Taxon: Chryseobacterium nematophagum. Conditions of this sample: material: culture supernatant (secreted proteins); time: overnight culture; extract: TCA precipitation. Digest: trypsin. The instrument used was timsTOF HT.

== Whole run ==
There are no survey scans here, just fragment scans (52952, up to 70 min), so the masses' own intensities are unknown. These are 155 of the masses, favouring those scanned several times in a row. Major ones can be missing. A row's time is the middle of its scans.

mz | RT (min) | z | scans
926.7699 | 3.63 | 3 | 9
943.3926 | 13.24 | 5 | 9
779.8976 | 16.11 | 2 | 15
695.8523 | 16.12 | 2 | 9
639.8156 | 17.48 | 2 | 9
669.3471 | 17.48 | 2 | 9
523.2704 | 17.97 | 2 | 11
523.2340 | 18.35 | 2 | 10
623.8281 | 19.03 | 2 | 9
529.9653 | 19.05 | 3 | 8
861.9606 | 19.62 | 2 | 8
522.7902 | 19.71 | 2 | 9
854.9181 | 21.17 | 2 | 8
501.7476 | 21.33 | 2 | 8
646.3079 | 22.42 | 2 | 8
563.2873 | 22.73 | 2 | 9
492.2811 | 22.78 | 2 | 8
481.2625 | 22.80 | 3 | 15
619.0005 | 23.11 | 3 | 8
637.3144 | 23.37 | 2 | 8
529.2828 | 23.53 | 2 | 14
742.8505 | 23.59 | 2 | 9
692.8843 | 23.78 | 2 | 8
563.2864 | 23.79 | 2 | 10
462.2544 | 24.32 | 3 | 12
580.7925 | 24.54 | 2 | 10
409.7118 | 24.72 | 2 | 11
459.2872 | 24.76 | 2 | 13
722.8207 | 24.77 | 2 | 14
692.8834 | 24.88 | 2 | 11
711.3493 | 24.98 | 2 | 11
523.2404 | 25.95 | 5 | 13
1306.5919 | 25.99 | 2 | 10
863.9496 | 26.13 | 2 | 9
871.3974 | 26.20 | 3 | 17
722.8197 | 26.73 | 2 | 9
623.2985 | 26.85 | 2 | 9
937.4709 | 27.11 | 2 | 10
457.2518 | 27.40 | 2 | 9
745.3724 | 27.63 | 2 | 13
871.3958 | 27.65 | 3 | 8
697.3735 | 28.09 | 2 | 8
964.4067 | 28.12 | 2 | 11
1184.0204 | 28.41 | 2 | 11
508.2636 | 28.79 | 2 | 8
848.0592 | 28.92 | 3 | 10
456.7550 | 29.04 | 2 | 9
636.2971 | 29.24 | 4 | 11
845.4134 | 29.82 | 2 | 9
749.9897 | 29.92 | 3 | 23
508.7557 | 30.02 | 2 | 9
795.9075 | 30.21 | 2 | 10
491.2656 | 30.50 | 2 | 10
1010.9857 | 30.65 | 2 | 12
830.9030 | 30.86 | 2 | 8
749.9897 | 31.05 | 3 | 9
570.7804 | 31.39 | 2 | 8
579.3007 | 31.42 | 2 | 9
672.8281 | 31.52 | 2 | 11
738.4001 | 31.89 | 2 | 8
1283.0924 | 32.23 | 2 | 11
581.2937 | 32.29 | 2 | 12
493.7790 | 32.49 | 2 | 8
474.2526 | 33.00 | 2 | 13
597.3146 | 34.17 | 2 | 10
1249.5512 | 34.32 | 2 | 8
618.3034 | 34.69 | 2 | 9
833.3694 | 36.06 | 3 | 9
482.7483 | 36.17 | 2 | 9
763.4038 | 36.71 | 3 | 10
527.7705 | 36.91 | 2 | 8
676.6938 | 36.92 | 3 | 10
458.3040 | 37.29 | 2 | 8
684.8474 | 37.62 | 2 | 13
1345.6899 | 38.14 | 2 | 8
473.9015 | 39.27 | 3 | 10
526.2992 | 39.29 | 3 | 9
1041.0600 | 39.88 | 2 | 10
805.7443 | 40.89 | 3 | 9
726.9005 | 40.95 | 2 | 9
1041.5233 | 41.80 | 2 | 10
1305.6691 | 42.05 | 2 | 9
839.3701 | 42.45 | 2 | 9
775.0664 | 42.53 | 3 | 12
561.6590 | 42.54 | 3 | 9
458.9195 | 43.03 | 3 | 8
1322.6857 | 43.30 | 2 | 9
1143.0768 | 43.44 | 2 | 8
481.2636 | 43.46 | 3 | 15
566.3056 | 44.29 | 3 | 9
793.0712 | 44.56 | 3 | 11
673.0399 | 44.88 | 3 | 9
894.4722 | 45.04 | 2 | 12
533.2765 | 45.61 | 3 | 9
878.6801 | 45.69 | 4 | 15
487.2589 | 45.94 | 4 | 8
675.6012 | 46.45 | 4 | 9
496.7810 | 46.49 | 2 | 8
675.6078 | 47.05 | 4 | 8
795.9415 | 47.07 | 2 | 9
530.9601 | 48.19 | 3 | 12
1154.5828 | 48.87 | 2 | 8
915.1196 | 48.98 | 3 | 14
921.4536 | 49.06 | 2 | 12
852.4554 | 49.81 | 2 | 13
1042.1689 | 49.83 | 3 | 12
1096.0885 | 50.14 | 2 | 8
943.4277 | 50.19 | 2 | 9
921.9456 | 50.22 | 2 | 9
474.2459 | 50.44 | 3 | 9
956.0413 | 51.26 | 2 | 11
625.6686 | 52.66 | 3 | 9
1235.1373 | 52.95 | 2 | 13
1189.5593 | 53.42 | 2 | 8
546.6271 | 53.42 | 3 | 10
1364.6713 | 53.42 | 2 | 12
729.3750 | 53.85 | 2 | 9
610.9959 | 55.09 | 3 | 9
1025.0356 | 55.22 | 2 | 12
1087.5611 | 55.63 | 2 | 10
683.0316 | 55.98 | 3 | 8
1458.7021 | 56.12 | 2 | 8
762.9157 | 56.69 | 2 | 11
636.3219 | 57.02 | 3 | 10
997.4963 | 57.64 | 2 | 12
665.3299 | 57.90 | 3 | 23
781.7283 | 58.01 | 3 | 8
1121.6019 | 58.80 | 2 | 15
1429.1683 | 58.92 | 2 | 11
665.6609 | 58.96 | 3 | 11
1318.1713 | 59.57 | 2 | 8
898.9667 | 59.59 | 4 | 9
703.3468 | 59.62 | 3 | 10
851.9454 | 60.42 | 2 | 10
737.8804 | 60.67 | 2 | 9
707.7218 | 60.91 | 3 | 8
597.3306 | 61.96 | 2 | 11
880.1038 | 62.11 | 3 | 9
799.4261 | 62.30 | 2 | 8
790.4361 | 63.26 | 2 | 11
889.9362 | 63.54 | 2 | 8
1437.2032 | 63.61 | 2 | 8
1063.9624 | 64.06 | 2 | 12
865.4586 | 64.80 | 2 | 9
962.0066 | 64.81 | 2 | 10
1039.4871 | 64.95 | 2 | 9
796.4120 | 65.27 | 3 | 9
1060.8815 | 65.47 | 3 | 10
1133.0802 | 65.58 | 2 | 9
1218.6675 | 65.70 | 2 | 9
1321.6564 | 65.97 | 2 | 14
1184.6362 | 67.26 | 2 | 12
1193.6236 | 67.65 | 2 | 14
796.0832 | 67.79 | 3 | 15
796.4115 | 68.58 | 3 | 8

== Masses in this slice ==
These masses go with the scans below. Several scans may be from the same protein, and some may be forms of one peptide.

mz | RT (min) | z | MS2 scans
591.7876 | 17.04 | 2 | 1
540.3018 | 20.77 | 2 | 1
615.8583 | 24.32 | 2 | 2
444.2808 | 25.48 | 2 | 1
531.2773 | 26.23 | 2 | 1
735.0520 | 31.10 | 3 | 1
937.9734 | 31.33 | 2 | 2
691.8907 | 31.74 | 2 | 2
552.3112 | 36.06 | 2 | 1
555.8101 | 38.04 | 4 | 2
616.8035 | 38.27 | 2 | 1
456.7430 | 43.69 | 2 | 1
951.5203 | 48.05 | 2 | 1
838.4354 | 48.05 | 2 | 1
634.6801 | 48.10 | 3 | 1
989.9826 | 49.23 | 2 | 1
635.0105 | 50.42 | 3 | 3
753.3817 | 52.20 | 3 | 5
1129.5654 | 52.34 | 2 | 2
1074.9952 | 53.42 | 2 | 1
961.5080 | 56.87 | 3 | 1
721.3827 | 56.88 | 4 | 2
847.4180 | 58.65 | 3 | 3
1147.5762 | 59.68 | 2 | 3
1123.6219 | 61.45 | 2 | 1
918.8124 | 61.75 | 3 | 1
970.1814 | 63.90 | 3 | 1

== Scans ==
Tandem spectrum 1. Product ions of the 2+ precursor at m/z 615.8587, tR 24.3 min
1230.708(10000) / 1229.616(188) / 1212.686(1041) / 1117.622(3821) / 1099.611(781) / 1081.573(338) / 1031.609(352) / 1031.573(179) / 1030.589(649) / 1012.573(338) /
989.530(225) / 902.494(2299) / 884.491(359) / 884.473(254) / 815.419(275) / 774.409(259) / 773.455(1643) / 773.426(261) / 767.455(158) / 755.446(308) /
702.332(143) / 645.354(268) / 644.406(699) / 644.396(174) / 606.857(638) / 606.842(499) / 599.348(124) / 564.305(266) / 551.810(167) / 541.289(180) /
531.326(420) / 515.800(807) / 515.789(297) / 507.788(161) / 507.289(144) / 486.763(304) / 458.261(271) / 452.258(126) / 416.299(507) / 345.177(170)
Annotated peaks:
y3: 416.299
y4: 531.326
y5: 644.406
y6: 773.455
y7: 902.494
y8: 1030.589
y8²⁺: 515.800
y9: 1117.622
b4: 458.261
b7: 815.419
y6-H2O: 755.446
y7-H2O: 884.491
y8-H2O: 1012.573
y8-NH3²⁺: 507.289
y9-H2O: 1099.611
parent-H2O²⁺: 606.857
parent: 1230.708
int SKE: 345.177
y8-NH3²⁺+i: 507.788
Ranking:
#1 ISKEELDRLK (0.99)
From: DUF4270 family protein (D1632_15710, A0A3M7L9W1)

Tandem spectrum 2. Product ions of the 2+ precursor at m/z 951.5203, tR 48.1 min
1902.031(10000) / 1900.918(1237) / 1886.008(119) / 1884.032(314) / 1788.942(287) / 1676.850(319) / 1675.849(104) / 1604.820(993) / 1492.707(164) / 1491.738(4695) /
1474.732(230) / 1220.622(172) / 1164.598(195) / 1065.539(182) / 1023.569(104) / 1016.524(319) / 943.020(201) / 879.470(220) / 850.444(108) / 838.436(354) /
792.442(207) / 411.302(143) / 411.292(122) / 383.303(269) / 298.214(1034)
Annotated peaks:
y7: 792.442
y8: 879.470
y9: 1016.524
y11: 1220.622
y14: 1491.738
y15: 1604.820
y16: 1675.849
y16²⁺: 838.436
y17: 1788.942
b3: 298.214
b4: 411.292
b10: 1023.569
y14-NH3: 1474.732
a4: 383.303
parent-NH3²⁺: 943.020
parent: 1902.031
Ranking:
#1 IIALPSSGFHSNGFSLVR (0.90)
From: Phosphoribosylformylglycinamidine cyclo-ligase (purM, A0A3M7LAH2)

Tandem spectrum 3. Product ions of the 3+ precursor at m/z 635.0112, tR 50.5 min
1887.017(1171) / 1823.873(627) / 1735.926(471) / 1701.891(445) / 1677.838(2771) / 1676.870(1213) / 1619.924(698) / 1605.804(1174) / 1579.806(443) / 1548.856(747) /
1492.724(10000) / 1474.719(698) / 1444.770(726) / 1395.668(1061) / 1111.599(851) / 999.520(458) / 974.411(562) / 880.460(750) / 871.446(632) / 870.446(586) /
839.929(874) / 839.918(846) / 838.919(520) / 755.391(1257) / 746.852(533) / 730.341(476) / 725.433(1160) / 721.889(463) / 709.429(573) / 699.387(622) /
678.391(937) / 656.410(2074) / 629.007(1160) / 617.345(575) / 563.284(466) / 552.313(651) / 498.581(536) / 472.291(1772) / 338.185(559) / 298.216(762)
Against scan 2, the neutral mass is about 0.99 Da heavier. The peaks in common include that scan's b3. Moved by the same mass, divided by the ion's charge: that scan's y8 to 880.460, y14 to 1492.724, y15 to 1605.804, y16 to 1676.870, y16²⁺ to 838.919.
Annotated peaks:
y6: 678.391
y8: 880.460
y13: 1395.668
y14: 1492.724
y14²⁺: 746.852
y15: 1605.804
y16: 1676.870
y16²⁺: 838.919
b3: 298.216
y9-H2O: 999.520
y14-H2O: 1474.719
parent-H2O³⁺: 629.007
Ranking:
#1 IIALPSSGFHSN[+0.9840]GFSLVR (0.75)
From: Phosphoribosylformylglycinamidine cyclo-ligase (purM, A0A3M7LAH2), if the peptide is right

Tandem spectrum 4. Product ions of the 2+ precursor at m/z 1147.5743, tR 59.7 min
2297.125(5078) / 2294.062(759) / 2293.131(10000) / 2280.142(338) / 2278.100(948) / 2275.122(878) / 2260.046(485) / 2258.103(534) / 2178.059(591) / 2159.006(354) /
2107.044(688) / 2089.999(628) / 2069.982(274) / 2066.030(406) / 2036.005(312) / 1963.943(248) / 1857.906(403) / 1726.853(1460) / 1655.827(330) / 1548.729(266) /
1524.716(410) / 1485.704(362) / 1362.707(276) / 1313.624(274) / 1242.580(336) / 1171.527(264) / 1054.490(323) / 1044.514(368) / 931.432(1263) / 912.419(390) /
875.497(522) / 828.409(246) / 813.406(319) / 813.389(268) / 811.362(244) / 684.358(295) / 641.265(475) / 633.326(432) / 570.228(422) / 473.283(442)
Annotated peaks:
y8: 931.432
y9: 1044.514
y15: 1548.729
y20: 2066.030
b6: 633.326
Ranking:
#1 IDIGSFLSSSSGVLGGYQYTSR (0.60)
From: DUF4270 family protein (D1632_15710, A0A3M7L9W1), if the peptide is right

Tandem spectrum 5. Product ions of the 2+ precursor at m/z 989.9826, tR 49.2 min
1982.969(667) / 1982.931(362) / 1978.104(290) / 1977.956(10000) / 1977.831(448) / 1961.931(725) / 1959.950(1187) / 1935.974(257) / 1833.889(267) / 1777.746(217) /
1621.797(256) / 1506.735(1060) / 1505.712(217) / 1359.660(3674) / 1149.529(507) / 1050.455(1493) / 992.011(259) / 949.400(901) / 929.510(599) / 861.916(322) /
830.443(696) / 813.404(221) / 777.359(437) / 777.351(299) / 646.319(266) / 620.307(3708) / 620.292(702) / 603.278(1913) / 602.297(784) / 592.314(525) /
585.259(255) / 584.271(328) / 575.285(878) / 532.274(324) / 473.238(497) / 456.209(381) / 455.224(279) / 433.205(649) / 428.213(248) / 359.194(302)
Annotated peaks:
y4: 433.205
y5: 532.274
y6: 646.319
y7: 777.359
y9: 949.400
y10: 1050.455
y11: 1149.529
y13: 1359.660
y14: 1506.735
b4: 359.194
b5: 473.238
b6: 620.307
b8: 830.443
b9: 929.510
b5-H2O: 455.224
b5-NH3: 456.209
b6-H2O: 602.297
b6-NH3: 603.278
a6: 592.314
Ranking:
#1 SGLTNFPIVTGDMNVGDNK (0.99)
From: DUF4270 family protein (D1632_15710, A0A3M7L9W1)

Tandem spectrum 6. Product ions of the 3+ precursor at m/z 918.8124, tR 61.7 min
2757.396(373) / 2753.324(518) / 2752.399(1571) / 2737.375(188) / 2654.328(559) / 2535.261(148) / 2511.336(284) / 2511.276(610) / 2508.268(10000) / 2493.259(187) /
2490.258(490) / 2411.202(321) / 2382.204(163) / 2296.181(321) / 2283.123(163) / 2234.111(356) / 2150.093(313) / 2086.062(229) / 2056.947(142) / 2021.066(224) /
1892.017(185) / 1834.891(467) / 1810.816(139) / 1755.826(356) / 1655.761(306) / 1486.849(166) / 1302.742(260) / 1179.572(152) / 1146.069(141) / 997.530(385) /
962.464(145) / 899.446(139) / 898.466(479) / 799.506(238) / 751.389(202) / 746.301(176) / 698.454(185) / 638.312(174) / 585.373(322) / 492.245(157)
Annotated peaks:
y5: 585.373
y6: 698.454
y7: 799.506
y13: 1486.849
y16: 1892.017
y17: 2021.066
y18: 2150.093
y20: 2411.202
y21: 2508.268
b17: 2056.947
b19: 2283.123
b20: 2382.204
y21-H2O: 2490.258
int PNFEEE: 746.301
Ranking:
#1 VFPNFEEEFEGKPLYETLLVPTR (0.99)
From: Phosphoribosylformylglycinamidine cyclo-ligase (purM, A0A3M7LAH2)

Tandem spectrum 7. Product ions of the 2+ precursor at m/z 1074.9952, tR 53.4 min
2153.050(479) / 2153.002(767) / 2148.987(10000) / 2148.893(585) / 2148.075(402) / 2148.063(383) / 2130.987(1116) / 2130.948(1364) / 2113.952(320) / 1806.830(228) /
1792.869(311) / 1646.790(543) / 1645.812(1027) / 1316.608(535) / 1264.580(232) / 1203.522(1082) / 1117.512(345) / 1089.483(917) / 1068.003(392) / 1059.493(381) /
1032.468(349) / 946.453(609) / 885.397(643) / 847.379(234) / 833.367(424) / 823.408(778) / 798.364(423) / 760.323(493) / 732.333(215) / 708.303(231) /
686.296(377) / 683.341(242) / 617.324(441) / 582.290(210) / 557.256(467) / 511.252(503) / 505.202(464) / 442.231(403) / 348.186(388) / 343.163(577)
Annotated peaks:
y3: 348.186
y4: 511.252
y5: 582.290
y6: 683.341
y7: 798.364
y8: 885.397
y9: 1032.468
y10: 1089.483
y11: 1203.522
y12: 1316.608
y13²⁺: 732.333
y16: 1806.830
b3: 343.163
b4: 442.231
b5: 557.256
b6: 686.296
b7: 833.367
b8: 946.453
b10: 1117.512
b11: 1264.580
Ranking:
#1 VNEVDEFLNGFSDTAYSNK (0.99)
From: DUF4270 family protein (D1632_15710, A0A3M7L9W1)

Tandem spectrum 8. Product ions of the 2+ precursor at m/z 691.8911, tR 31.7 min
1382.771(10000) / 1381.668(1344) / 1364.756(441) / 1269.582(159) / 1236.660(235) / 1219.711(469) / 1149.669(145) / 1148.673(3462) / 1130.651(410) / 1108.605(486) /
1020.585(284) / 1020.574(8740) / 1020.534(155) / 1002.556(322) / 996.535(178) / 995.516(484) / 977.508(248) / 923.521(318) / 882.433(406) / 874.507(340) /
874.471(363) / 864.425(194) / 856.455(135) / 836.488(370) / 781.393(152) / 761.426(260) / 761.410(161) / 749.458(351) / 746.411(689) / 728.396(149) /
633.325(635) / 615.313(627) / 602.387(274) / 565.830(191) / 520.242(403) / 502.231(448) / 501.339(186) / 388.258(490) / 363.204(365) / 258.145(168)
Annotated peaks:
y3: 388.258
y4: 501.339
y5: 602.387
y6: 749.458
y7: 836.488
y8: 923.521
y9: 1020.574
y10: 1148.673
y11: 1219.711
b3: 363.204
b7: 781.393
b8: 882.433
b9: 995.516
b10: 1108.605
b11: 1236.660
y2-NH3: 258.145
y9-H2O: 1002.556
y10-H2O: 1130.651
y10-H2O²⁺: 565.830
b8-H2O: 864.425
b9-H2O: 977.508
parent: 1382.771
int PSSFT: 520.242
int PSSFTI: 633.325
y10+i: 1149.669
Ranking:
#1 YAKPSSFTIIQK (0.99)
From: DUF4270 family protein (D1632_15710, A0A3M7L9W1)

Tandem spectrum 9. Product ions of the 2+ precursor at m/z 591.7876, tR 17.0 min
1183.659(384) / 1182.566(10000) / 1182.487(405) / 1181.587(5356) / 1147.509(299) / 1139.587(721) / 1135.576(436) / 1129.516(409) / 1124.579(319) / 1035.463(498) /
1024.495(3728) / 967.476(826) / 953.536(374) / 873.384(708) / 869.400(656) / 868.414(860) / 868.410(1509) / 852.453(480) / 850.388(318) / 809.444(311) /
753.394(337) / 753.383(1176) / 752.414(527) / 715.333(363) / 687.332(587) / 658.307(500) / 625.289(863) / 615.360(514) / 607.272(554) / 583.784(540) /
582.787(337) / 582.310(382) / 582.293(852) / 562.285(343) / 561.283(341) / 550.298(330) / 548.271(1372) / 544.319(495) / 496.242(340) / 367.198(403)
Annotated peaks:
y3: 367.198
y4: 496.242
y5: 625.289
y6: 753.383
y7: 868.410
y8: 967.476
y9: 1024.495
y10²⁺: 548.271
b7: 687.332
y5-H2O: 607.272
y7-H2O: 850.388
parent-H2O²⁺: 582.787
parent: 1182.566
Ranking:
#1 SAGVDKEEGYK (0.99)
From: Phosphoribosylformylglycinamidine cyclo-ligase (purM, A0A3M7LAH2)

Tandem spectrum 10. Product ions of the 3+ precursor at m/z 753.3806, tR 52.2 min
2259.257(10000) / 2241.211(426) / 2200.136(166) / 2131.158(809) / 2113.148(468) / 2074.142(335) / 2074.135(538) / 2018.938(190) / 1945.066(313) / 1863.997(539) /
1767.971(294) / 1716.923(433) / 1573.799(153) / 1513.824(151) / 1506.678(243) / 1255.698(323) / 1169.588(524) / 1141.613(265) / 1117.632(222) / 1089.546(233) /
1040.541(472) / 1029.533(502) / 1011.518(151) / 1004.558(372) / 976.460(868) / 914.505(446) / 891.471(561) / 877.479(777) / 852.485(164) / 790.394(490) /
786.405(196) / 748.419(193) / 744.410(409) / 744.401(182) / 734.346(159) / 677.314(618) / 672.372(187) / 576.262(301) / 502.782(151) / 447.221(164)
Annotated peaks:
y4: 447.221
y5: 576.262
y6: 677.314
y7: 790.394
y9: 976.460
y10: 1089.546
b8: 877.479
b9: 1040.541
b10: 1169.588
Ranking:
#1 VLHLLDDAYEIGEITEGNEK (0.90)
From: Phosphoribosylformylglycinamidine cyclo-ligase (purM, A0A3M7LAH2)

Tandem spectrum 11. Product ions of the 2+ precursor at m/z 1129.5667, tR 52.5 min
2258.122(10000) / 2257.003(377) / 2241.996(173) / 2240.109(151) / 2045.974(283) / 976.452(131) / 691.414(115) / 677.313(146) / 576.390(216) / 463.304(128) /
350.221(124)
Annotated peaks:
y6: 677.313
y9: 976.452
y18: 2045.974
b3: 350.221
b4: 463.304
b5: 576.390
b6: 691.414
parent: 2258.122
Ranking:
#1 VLHLLDDAYEIGEITEGNEK (0.90)
From: Phosphoribosylformylglycinamidine cyclo-ligase (purM, A0A3M7LAH2)

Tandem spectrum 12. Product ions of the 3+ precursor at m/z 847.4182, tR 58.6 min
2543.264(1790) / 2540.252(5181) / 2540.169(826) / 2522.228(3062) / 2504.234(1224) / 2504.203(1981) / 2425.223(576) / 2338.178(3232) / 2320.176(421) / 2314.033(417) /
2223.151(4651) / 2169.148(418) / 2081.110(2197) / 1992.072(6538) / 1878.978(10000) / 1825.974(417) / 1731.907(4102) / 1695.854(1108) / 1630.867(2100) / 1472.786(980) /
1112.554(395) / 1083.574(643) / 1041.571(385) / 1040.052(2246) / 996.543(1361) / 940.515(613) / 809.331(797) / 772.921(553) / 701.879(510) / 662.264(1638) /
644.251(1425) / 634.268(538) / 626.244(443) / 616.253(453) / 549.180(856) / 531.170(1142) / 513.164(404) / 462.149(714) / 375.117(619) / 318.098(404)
Annotated peaks:
y13: 1472.786
y15: 1630.867
y16: 1731.907
y17: 1878.978
y18: 1992.072
y18²⁺: 996.543
y19²⁺: 1040.052
y20²⁺: 1083.574
y21: 2223.151
y22: 2338.178
y23: 2425.223
b3: 318.098
b4: 375.117
b5: 462.149
b6: 549.180
b7: 662.264
b8: 809.331
y22-H2O: 2320.176
b6-H2O: 531.170
b7-H2O: 644.251
a7: 634.268
parent: 2540.252
Ranking:
#1 DSDGSSLFTSAAGYRIPLSSSFFK (0.90)
From: DUF4270 family protein (D1632_15710, A0A3M7L9W1)

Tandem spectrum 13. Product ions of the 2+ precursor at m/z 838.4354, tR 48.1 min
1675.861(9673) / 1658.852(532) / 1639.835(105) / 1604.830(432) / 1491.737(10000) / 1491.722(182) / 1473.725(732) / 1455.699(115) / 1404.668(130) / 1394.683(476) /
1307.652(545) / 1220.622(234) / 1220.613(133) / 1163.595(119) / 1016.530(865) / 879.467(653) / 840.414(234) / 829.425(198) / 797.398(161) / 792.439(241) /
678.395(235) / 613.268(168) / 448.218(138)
Compared with scan 2, this peptide measures about 226.17 Da lighter. Shared peaks include scan 2's y7, y8, y9, y11, y14 and y15. Shifted by that mass: scan 2's b10 to 797.398 (b8 here).
Annotated peaks:
y6: 678.395
y7: 792.439
y8: 879.467
y9: 1016.530
y10: 1163.595
y11: 1220.613
y12: 1307.652
y13: 1394.683
y14: 1491.737
y15: 1604.830
b8: 797.398
y14-H2O: 1473.725
parent-H2O²⁺: 829.425
parent: 1675.861
Ranking:
#1 ALPSSGFHSNGFSLVR (0.99)
From: Phosphoribosylformylglycinamidine cyclo-ligase (purM, A0A3M7LAH2)

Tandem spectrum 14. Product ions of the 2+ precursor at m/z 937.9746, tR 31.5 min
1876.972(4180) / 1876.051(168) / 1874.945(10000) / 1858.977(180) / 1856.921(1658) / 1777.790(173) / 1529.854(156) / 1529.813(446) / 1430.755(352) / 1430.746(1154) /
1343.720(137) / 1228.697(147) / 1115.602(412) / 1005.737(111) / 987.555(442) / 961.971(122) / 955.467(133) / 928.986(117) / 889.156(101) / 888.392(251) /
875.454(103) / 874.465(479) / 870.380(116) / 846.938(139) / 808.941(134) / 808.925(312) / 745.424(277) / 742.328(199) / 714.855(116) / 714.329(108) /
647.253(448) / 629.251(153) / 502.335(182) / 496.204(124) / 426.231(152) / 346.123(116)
Annotated peaks:
y4: 502.335
y6: 745.424
y7: 874.465
y8: 987.555
y9: 1115.602
y10: 1228.697
y11: 1343.720
y12: 1430.746
y13: 1529.813
y14²⁺: 808.925
b3: 346.123
b6: 647.253
b8: 888.392
b6-H2O: 629.251
b7-H2O: 742.328
b8-H2O: 870.380
parent: 1874.945
Ranking:
#1 EESVSDLQLENENLKK (0.99)
From: Clp protease ClpP (D1632_15465, A0A3M7LBQ8)

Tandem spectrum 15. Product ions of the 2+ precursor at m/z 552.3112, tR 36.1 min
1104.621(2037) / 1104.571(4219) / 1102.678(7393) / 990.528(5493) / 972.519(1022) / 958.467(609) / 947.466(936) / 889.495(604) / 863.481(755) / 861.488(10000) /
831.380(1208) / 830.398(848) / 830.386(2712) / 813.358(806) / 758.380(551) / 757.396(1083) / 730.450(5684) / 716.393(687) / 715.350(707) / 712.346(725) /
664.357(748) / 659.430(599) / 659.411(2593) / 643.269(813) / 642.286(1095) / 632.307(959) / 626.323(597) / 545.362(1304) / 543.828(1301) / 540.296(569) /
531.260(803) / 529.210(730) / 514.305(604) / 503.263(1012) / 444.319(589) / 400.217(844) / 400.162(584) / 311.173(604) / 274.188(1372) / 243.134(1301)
Annotated peaks:
y4: 444.319
y5: 545.362
y6: 659.411
y7: 730.450
y8: 861.488
y9: 990.528
b2: 243.134
y9-H2O: 972.519
b6-H2O: 642.286
b6-NH3: 643.269
int ANTL: 400.217
Ranking:
#1 IEMANTLIAK (0.99)
From: Clp protease ClpP (D1632_15465, A0A3M7LBQ8)

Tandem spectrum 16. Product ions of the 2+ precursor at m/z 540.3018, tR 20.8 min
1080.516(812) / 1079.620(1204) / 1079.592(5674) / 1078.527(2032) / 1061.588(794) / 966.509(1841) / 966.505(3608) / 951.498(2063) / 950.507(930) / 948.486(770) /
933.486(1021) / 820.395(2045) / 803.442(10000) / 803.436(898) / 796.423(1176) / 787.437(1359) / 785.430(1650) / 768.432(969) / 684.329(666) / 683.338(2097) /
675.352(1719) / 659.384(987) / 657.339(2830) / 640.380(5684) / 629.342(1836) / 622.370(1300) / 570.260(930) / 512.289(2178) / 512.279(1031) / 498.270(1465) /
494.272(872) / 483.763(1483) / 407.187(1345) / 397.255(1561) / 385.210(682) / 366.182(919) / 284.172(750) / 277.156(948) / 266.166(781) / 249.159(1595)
Annotated peaks:
y2: 284.172
y3: 397.255
y4: 512.279
y5: 640.380
y6: 803.442
y7: 966.505
y7²⁺: 483.763
b2: 277.156
b5: 683.338
b6: 796.423
b7: 933.486
y4-H2O: 494.272
y5-H2O: 622.370
y6-H2O: 785.430
y7-H2O: 948.486
a2: 249.159
a6: 768.432
parent: 1079.592
int YYKD: 570.260
Ranking:
#1 LYYKDIHK (0.99)
From: Phosphoribosylformylglycinamidine cyclo-ligase (purM, A0A3M7LAH2)

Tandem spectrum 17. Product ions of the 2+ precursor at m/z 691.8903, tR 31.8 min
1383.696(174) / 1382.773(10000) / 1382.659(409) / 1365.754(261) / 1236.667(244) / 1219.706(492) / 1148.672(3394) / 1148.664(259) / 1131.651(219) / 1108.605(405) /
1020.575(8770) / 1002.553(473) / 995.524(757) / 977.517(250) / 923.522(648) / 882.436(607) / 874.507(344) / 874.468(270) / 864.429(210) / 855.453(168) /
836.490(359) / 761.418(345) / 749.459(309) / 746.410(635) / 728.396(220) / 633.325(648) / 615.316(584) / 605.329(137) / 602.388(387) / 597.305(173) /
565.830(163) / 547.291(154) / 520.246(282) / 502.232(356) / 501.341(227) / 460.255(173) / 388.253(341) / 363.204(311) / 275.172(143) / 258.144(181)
The same precursor as scan 8 and at about the same time. Recurring here: scan 8's y4, y5, y6, y7, y8, y9, y10 and y11.
Annotated peaks:
y2: 275.172
y3: 388.253
y4: 501.341
y5: 602.388
y6: 749.459
y7: 836.490
y8: 923.522
y9: 1020.575
y10: 1148.664
y11: 1219.706
b3: 363.204
b4: 460.255
b5: 547.291
b8: 882.436
b9: 995.524
b10: 1108.605
b11: 1236.667
y2-NH3: 258.144
y10-NH3: 1131.651
y10-H2O²⁺: 565.830
b8-H2O: 864.429
b9-H2O: 977.517
parent: 1382.773
int PSSFTI: 633.325
Ranking:
#1 YAKPSSFTIIQK (0.99)
From: DUF4270 family protein (D1632_15710, A0A3M7L9W1)

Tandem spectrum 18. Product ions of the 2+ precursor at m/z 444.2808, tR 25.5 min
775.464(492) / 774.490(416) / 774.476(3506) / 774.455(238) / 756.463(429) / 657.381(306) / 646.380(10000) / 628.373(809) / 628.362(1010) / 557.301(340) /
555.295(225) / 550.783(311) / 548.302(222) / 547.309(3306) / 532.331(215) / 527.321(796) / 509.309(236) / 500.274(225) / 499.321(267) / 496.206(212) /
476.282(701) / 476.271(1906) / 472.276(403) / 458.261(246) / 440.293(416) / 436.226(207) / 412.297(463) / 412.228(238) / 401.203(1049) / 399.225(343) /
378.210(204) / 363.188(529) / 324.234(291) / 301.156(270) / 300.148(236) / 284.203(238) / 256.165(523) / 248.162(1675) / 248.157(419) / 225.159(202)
Annotated peaks:
y2: 248.162
y3: 363.188
y4: 476.271
y5: 547.309
y6: 646.380
y7: 774.476
b4: 412.297
y4-H2O: 458.261
y6-H2O: 628.362
y7-H2O: 756.463
b2-NH3: 225.159
b3-NH3: 324.234
int VALD: 399.225
int ALDT: 401.203
Ranking:
#1 LKVALDTK (0.99)
From: Phosphoribosylformylglycinamidine cyclo-ligase (purM, A0A3M7LAH2)

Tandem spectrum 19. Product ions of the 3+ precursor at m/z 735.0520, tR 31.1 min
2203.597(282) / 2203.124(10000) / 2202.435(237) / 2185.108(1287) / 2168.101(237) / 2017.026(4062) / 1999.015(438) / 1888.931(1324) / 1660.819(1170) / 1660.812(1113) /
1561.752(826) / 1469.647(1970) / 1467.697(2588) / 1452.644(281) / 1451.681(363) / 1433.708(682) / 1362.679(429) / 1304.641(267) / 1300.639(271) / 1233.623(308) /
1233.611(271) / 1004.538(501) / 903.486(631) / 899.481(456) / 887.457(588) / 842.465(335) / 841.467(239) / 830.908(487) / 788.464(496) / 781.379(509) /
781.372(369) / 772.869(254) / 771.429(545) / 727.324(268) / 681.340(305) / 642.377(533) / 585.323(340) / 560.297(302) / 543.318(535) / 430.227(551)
Annotated peaks:
y7: 788.464
y8: 903.486
y9: 1004.538
y11: 1233.611
y12: 1304.641
y13²⁺: 681.340
y15: 1561.752
y15²⁺: 781.379
y16: 1660.812
y16²⁺: 830.908
y17²⁺: 887.457
y18: 1888.931
y19: 2017.026
b4: 430.227
b5: 543.318
b6: 642.377
b7: 771.429
b8: 842.465
b9: 899.481
b13: 1300.639
y15-NH3²⁺: 772.869
y19-H2O: 1999.015
parent: 2203.124
Ranking:
#1 SVKDLVEAGADNTDNANKTLK (0.99)
From: DUF4270 family protein (D1632_15710, A0A3M7L9W1)

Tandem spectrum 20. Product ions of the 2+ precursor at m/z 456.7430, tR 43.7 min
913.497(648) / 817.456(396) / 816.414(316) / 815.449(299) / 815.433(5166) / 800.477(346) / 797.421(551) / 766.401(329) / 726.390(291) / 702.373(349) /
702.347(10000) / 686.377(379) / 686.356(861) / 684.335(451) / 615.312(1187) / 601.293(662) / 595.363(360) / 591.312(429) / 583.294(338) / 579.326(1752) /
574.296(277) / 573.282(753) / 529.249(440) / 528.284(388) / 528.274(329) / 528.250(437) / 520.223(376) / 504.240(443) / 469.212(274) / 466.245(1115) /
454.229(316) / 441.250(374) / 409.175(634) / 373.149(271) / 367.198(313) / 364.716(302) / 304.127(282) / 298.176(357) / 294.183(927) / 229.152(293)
Annotated peaks:
y2: 294.183
y3: 441.250
y4: 528.284
y5: 615.312
y6: 702.347
y7: 815.433
b3: 298.176
y6-H2O: 684.335
y7-H2O: 797.421
b4-H2O: 367.198
b5-H2O: 454.229
b6-H2O: 601.293
int SSSF: 409.175
int SSFF: 469.212
Ranking:
#1 PLSSSFFK (0.99)
From: DUF4270 family protein (D1632_15710, A0A3M7L9W1)

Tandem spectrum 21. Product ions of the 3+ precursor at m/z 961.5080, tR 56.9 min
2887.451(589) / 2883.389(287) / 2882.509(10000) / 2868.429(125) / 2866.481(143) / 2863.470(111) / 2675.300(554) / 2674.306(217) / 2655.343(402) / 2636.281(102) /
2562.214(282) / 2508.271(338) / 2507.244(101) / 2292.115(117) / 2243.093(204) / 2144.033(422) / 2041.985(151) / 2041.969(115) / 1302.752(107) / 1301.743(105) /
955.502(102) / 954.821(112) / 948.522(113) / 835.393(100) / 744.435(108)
Annotated peaks:
y11: 1301.743
y21: 2508.271
y22: 2655.343
parent-H2O³⁺: 955.502
parent: 2882.509
y11+i: 1302.752
Ranking:
#1 KVFPNFEEEFEGKPLYETLLVPTR (0.60)
From: Phosphoribosylformylglycinamidine cyclo-ligase (purM, A0A3M7LAH2), if the peptide is right

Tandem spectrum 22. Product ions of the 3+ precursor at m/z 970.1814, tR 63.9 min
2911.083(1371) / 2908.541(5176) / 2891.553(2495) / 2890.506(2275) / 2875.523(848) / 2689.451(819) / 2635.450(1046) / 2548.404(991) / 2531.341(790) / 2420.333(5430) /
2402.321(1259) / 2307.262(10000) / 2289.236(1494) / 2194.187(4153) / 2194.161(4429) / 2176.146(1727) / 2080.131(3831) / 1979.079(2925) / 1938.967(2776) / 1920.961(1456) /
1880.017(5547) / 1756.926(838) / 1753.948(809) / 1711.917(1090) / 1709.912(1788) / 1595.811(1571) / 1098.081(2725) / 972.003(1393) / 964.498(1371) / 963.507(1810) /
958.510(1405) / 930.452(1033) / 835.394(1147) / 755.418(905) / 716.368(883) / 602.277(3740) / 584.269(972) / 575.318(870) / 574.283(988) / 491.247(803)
Annotated peaks:
y11²⁺: 575.318
y17: 1709.912
y19: 1880.017
y20: 1979.079
y21: 2080.131
y22: 2194.161
y23: 2307.262
y24: 2420.333
y25: 2548.404
y26: 2635.450
b6: 602.277
b9: 930.452
y22-H2O: 2176.146
y23-H2O: 2289.236
y24-H2O: 2402.321
y27-NH3: 2689.451
b6-H2O: 584.269
a6: 574.283
parent-NH3³⁺: 964.498
parent: 2908.541
Ranking:
#1 SDASQLLNTVGLTTSTAVLGAVKDSQFGK (0.90)
From: DUF4270 family protein (D1632_15710, A0A3M7L9W1)

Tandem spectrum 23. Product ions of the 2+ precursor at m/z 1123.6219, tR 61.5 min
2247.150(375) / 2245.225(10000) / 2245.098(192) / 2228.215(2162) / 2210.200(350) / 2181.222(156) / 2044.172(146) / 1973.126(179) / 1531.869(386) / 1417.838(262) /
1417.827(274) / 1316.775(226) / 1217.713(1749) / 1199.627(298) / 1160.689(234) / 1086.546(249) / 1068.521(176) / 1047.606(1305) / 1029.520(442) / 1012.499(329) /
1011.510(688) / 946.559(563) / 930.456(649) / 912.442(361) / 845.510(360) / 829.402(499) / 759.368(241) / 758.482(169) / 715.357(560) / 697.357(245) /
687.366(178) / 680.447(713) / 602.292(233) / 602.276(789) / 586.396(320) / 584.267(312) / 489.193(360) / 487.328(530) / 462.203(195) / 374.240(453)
Compared with scan 22, the neutral mass is about 662.29 Da lighter. The peaks in common include scan 22's b6 and b9. Moved by the same mass: scan 22's y17 to 1047.606 (y11 here), y19 to 1217.713 (y13 here), y20 to 1316.775 (y14 here), y21 to 1417.827 (y15 here), y22 to 1531.869 (y16 here).
Annotated peaks:
y4: 374.240
y5: 487.328
y6: 586.396
y8: 758.482
y9: 845.510
y10: 946.559
y11: 1047.606
y12: 1160.689
y13: 1217.713
y14: 1316.775
y15: 1417.827
y16: 1531.869
y20: 1973.126
y21: 2044.172
b5: 489.193
b6: 602.276
b7: 715.357
b8: 829.402
b9: 930.456
b10: 1029.520
b11: 1086.546
b12: 1199.627
b6-H2O: 584.267
b7-H2O: 697.357
b9-H2O: 912.442
b10-H2O: 1011.510
b10-NH3: 1012.499
b11-H2O: 1068.521
a7: 687.366
Ranking:
#1 SDASQLLNTVGLTTSTAVLGAVK (0.99)
From: DUF4270 family protein (D1632_15710, A0A3M7L9W1)

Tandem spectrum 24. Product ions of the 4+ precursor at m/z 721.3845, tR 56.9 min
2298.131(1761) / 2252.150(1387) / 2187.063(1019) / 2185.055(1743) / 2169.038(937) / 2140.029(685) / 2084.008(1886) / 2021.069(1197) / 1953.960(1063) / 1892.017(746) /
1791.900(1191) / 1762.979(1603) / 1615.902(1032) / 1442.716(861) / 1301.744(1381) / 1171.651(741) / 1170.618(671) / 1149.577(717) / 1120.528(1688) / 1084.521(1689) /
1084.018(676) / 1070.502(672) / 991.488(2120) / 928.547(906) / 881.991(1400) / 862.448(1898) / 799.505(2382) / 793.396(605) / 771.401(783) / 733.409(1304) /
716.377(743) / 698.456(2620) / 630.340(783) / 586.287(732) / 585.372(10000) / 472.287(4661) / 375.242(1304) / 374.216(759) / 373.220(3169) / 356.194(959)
Relative to scan 6, this peptide measures about 128.09 Da heavier. The peaks in common include that scan's y5, y6, y7, y16 and y17. Shifted by that mass: scan 6's b17 to 2185.055 (b18 here).
Annotated peaks:
y3: 373.220
y5: 585.372
y6: 698.456
y7: 799.505
y8: 928.547
y11: 1301.744
y14: 1615.902
y15: 1762.979
y15²⁺: 881.991
y16: 1892.017
y17: 2021.069
b3: 375.242
b4: 472.287
b6: 733.409
b7: 862.448
b8: 991.488
b9: 1120.528
b15: 1791.900
b17: 2084.008
b18: 2185.055
b19: 2298.131
b19²⁺: 1149.577
y3-NH3: 356.194
b6-NH3: 716.377
b18-H2O²⁺: 1084.018
b18-NH3²⁺: 1084.521
Ranking:
#1 KVFPNFEEEFEGKPLYETLLVPTR (0.99)
From: Phosphoribosylformylglycinamidine cyclo-ligase (purM, A0A3M7LAH2)

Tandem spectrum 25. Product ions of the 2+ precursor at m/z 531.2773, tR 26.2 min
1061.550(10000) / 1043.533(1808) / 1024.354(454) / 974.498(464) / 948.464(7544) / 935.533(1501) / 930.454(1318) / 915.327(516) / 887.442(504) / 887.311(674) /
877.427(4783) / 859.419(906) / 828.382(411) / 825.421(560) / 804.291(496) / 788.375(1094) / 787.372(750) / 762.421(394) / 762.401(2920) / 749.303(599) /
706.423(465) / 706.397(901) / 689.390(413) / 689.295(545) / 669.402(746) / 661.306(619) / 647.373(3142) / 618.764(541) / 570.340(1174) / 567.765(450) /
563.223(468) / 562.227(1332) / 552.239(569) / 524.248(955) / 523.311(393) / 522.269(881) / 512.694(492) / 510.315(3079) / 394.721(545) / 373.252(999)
Annotated peaks:
y3: 373.252
y4: 510.315
y5: 647.373
y6: 762.401
y7: 877.427
y8: 948.464
b5: 552.239
b6: 689.295
b7: 788.375
b8: 887.442
y7-H2O: 859.419
y8-H2O: 930.454
a5: 524.248
a6: 661.306
parent-H2O²⁺: 522.269
parent: 1061.550
Ranking:
#1 IADDHHVVR (0.99)
From: DNA-binding response regulator (D1632_06150, A0A3M7LAK0)

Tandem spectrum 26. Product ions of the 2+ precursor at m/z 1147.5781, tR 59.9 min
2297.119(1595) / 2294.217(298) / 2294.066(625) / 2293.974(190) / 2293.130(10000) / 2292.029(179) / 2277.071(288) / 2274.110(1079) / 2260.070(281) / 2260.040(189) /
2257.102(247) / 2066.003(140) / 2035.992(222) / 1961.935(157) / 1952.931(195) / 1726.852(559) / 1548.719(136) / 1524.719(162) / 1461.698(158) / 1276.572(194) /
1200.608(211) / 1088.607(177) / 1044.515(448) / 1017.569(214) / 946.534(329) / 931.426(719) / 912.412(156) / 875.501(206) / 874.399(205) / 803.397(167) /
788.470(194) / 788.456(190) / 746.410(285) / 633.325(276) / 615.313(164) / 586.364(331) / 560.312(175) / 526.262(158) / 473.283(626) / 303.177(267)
Annotated peaks:
y4: 526.262
y7: 874.399
y8: 931.426
y9: 1044.515
y11: 1200.608
y14: 1461.698
y15: 1548.719
y19: 1952.931
y20: 2066.003
b6: 633.325
b7: 746.410
b6-H2O: 615.313
Ranking:
#1 IDIGSFLSSSSGVLGGYQYTSR (0.90)
From: DUF4270 family protein (D1632_15710, A0A3M7L9W1)

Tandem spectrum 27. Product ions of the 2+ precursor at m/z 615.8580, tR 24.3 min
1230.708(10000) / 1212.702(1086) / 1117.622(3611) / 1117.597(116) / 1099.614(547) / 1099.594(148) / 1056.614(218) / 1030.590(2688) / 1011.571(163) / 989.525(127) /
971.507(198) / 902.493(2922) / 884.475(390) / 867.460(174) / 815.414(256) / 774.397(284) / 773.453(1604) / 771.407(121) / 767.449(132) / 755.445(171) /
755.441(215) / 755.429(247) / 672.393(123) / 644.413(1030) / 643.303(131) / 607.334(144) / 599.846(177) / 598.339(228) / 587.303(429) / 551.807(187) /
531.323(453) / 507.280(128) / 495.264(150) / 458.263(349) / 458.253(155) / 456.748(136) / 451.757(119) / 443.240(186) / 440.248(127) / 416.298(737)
Same precursor as scan 1 and at about the same time. Recurring here: scan 1's b7, y3, y4, y5, y6, y7, y8 and y9.
Annotated peaks:
y3: 416.298
y4: 531.323
y5: 644.413
y6: 773.453
y7: 902.493
y8: 1030.590
y9: 1117.622
b4: 458.263
b5: 587.303
b7: 815.414
b8: 971.507
y6-H2O: 755.441
y7-NH3²⁺: 443.240
y8-NH3²⁺: 507.280
y9-H2O: 1099.614
b4-H2O: 440.248
parent: 1230.708
Ranking:
#1 ISKEELDRLK (0.99)
From: DUF4270 family protein (D1632_15710, A0A3M7L9W1)

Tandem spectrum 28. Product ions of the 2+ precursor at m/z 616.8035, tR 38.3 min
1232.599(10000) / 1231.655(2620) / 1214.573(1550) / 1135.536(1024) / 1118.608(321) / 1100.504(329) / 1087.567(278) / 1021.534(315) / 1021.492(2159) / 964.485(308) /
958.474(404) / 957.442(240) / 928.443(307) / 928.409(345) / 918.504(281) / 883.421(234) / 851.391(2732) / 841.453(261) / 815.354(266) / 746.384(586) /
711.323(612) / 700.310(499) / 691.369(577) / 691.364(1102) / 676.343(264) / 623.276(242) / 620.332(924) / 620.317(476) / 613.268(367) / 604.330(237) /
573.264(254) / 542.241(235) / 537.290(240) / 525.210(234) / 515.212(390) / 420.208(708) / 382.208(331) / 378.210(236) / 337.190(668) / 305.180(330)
Annotated peaks:
y3: 305.180
y4: 420.208
y6: 620.332
y7: 691.364
y8: 851.391
y9: 964.485
y10: 1021.492
y11: 1135.536
b4: 382.208
b5: 542.241
b6: 613.268
b7: 700.310
b9: 928.409
b5-NH3: 525.210
parent: 1232.599
Ranking:
#1 PNGLC[+57.0215]ASIDASK (0.99)
From: Phosphoribosylformylglycinamidine cyclo-ligase (purM, A0A3M7LAH2)

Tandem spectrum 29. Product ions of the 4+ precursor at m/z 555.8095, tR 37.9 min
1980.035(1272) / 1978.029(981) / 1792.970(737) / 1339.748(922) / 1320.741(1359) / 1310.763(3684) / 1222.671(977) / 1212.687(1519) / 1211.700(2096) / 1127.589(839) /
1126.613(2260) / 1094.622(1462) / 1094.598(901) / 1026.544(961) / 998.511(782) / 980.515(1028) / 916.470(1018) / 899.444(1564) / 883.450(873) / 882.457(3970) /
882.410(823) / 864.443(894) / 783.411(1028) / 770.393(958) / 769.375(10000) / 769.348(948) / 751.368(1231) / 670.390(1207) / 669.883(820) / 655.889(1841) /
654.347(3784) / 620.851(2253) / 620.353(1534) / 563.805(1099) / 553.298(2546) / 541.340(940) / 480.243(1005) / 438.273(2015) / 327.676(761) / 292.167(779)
Annotated peaks: none
Ranking: none found

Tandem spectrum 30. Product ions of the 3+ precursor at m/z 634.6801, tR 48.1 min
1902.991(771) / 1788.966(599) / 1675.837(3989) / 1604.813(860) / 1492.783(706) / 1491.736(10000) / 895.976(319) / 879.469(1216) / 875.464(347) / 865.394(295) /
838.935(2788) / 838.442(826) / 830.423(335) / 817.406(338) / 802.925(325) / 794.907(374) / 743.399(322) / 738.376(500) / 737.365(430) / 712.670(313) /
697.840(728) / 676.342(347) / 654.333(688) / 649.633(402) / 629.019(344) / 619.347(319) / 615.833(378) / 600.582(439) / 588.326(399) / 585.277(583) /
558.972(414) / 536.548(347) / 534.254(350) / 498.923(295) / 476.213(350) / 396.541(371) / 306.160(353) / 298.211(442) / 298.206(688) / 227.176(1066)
The same neutral mass as scan 2, at another charge and at about the same time. Recurring here: scan 2's b3, y8, y14, y15, y16, y16²⁺ and y17.
Annotated peaks:
y8: 879.469
y12²⁺: 654.333
y13²⁺: 697.840
y14: 1491.736
y15: 1604.813
y15²⁺: 802.925
y16: 1675.837
y16²⁺: 838.442
y17: 1788.966
b2: 227.176
b3: 298.211
y14-H2O²⁺: 737.365
int PSSGF: 476.213
Ranking:
#1 IIALPSSGFHSNGFSLVR (0.90)
From: Phosphoribosylformylglycinamidine cyclo-ligase (purM, A0A3M7LAH2)

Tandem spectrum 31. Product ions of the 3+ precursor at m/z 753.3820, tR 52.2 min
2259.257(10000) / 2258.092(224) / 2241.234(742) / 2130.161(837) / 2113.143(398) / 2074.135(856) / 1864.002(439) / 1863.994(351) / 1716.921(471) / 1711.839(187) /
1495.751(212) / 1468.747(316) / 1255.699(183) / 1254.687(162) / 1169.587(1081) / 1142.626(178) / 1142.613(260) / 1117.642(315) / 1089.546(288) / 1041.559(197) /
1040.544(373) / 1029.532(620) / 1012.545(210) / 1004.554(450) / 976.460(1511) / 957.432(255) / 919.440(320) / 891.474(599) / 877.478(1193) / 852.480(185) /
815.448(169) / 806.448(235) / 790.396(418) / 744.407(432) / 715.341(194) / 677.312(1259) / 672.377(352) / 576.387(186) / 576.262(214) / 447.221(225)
The same precursor as scan 10 and at about the same time. Recurring here: scan 10's b9, b10, y4, y5, y6, y7, y9 and y10.
Annotated peaks:
y4: 447.221
y5: 576.262
y6: 677.312
y7: 790.396
y8: 919.440
y9: 976.460
y10: 1089.546
b5: 576.387
b7: 806.448
b8: 877.478
b9: 1040.544
b10: 1169.587
b13: 1468.747
a9: 1012.545
Ranking:
#1 VLHLLDDAYEIGEITEGNEK (0.99)
From: Phosphoribosylformylglycinamidine cyclo-ligase (purM, A0A3M7LAH2)

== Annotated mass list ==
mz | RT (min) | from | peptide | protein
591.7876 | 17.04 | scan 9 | SAGVDKEEGYK | purM
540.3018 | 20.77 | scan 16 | LYYKDIHK | purM
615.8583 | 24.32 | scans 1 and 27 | ISKEELDRLK | DUF4270 family protein (A0A3M7L9W1)
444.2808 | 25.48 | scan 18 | LKVALDTK | purM
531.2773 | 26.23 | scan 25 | IADDHHVVR | DNA-binding response regulator (A0A3M7LAK0)
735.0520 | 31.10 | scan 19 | SVKDLVEAGADNTDNANKTLK | DUF4270 family protein (A0A3M7L9W1)
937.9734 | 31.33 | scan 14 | EESVSDLQLENENLKK | Clp protease ClpP (A0A3M7LBQ8)
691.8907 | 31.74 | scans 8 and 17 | YAKPSSFTIIQK | DUF4270 family protein (A0A3M7L9W1)
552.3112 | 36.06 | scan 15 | IEMANTLIAK | Clp protease ClpP (A0A3M7LBQ8)
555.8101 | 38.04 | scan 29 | unassigned | -
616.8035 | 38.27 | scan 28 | PNGLC[+57.0215]ASIDASK | purM
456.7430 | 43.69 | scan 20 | PLSSSFFK | DUF4270 family protein (A0A3M7L9W1)
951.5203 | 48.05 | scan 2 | IIALPSSGFHSNGFSLVR | purM
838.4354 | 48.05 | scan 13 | ALPSSGFHSNGFSLVR | purM
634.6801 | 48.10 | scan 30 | IIALPSSGFHSNGFSLVR | purM
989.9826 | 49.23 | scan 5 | SGLTNFPIVTGDMNVGDNK | DUF4270 family protein (A0A3M7L9W1)
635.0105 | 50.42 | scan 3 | IIALPSSGFHSN[+0.9840]GFSLVR (uncertain) | purM, if the peptide is right
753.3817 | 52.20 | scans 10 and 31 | VLHLLDDAYEIGEITEGNEK | purM
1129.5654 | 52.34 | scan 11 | VLHLLDDAYEIGEITEGNEK | purM
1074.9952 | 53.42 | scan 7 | VNEVDEFLNGFSDTAYSNK | DUF4270 family protein (A0A3M7L9W1)
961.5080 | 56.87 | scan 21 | KVFPNFEEEFEGKPLYETLLVPTR (uncertain) | purM, if the peptide is right
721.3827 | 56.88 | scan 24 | KVFPNFEEEFEGKPLYETLLVPTR | purM
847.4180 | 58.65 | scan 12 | DSDGSSLFTSAAGYRIPLSSSFFK | DUF4270 family protein (A0A3M7L9W1)
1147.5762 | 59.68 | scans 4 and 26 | IDIGSFLSSSSGVLGGYQYTSR | DUF4270 family protein (A0A3M7L9W1)
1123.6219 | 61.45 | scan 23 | SDASQLLNTVGLTTSTAVLGAVK | DUF4270 family protein (A0A3M7L9W1)
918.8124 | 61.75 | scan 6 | VFPNFEEEFEGKPLYETLLVPTR | purM
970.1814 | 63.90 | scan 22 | SDASQLLNTVGLTTSTAVLGAVKDSQFGK | DUF4270 family protein (A0A3M7L9W1)

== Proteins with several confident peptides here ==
- Scans 1, 5, 7, 8, 12, 17, 19, 20, 22, 23, 26 and 27: 10 peptides of DUF4270 family protein (D1632_15710, A0A3M7L9W1). These scans cover residues 64-92, 172-190, 215-238, 324-342, 357-366, 393-404 and 450-492 of its 522 residues. Scan 4 may belong here too.
- Scans 2, 6, 9, 10, 11, 13, 16, 18, 24, 28, 30 and 31: 9 peptides of Phosphoribosylformylglycinamidine cyclo-ligase (purM, A0A3M7LAH2). These scans cover residues 7-17, 66-73, 176-225, 252-263 and 306-325 of its 330 residues. Scans 3 and 21 may belong here too.
- Scans 14 and 15: 2 peptides of Clp protease ClpP (D1632_15465, A0A3M7LBQ8). These scans cover residues 285-300 and 330-339 of its 377 residues.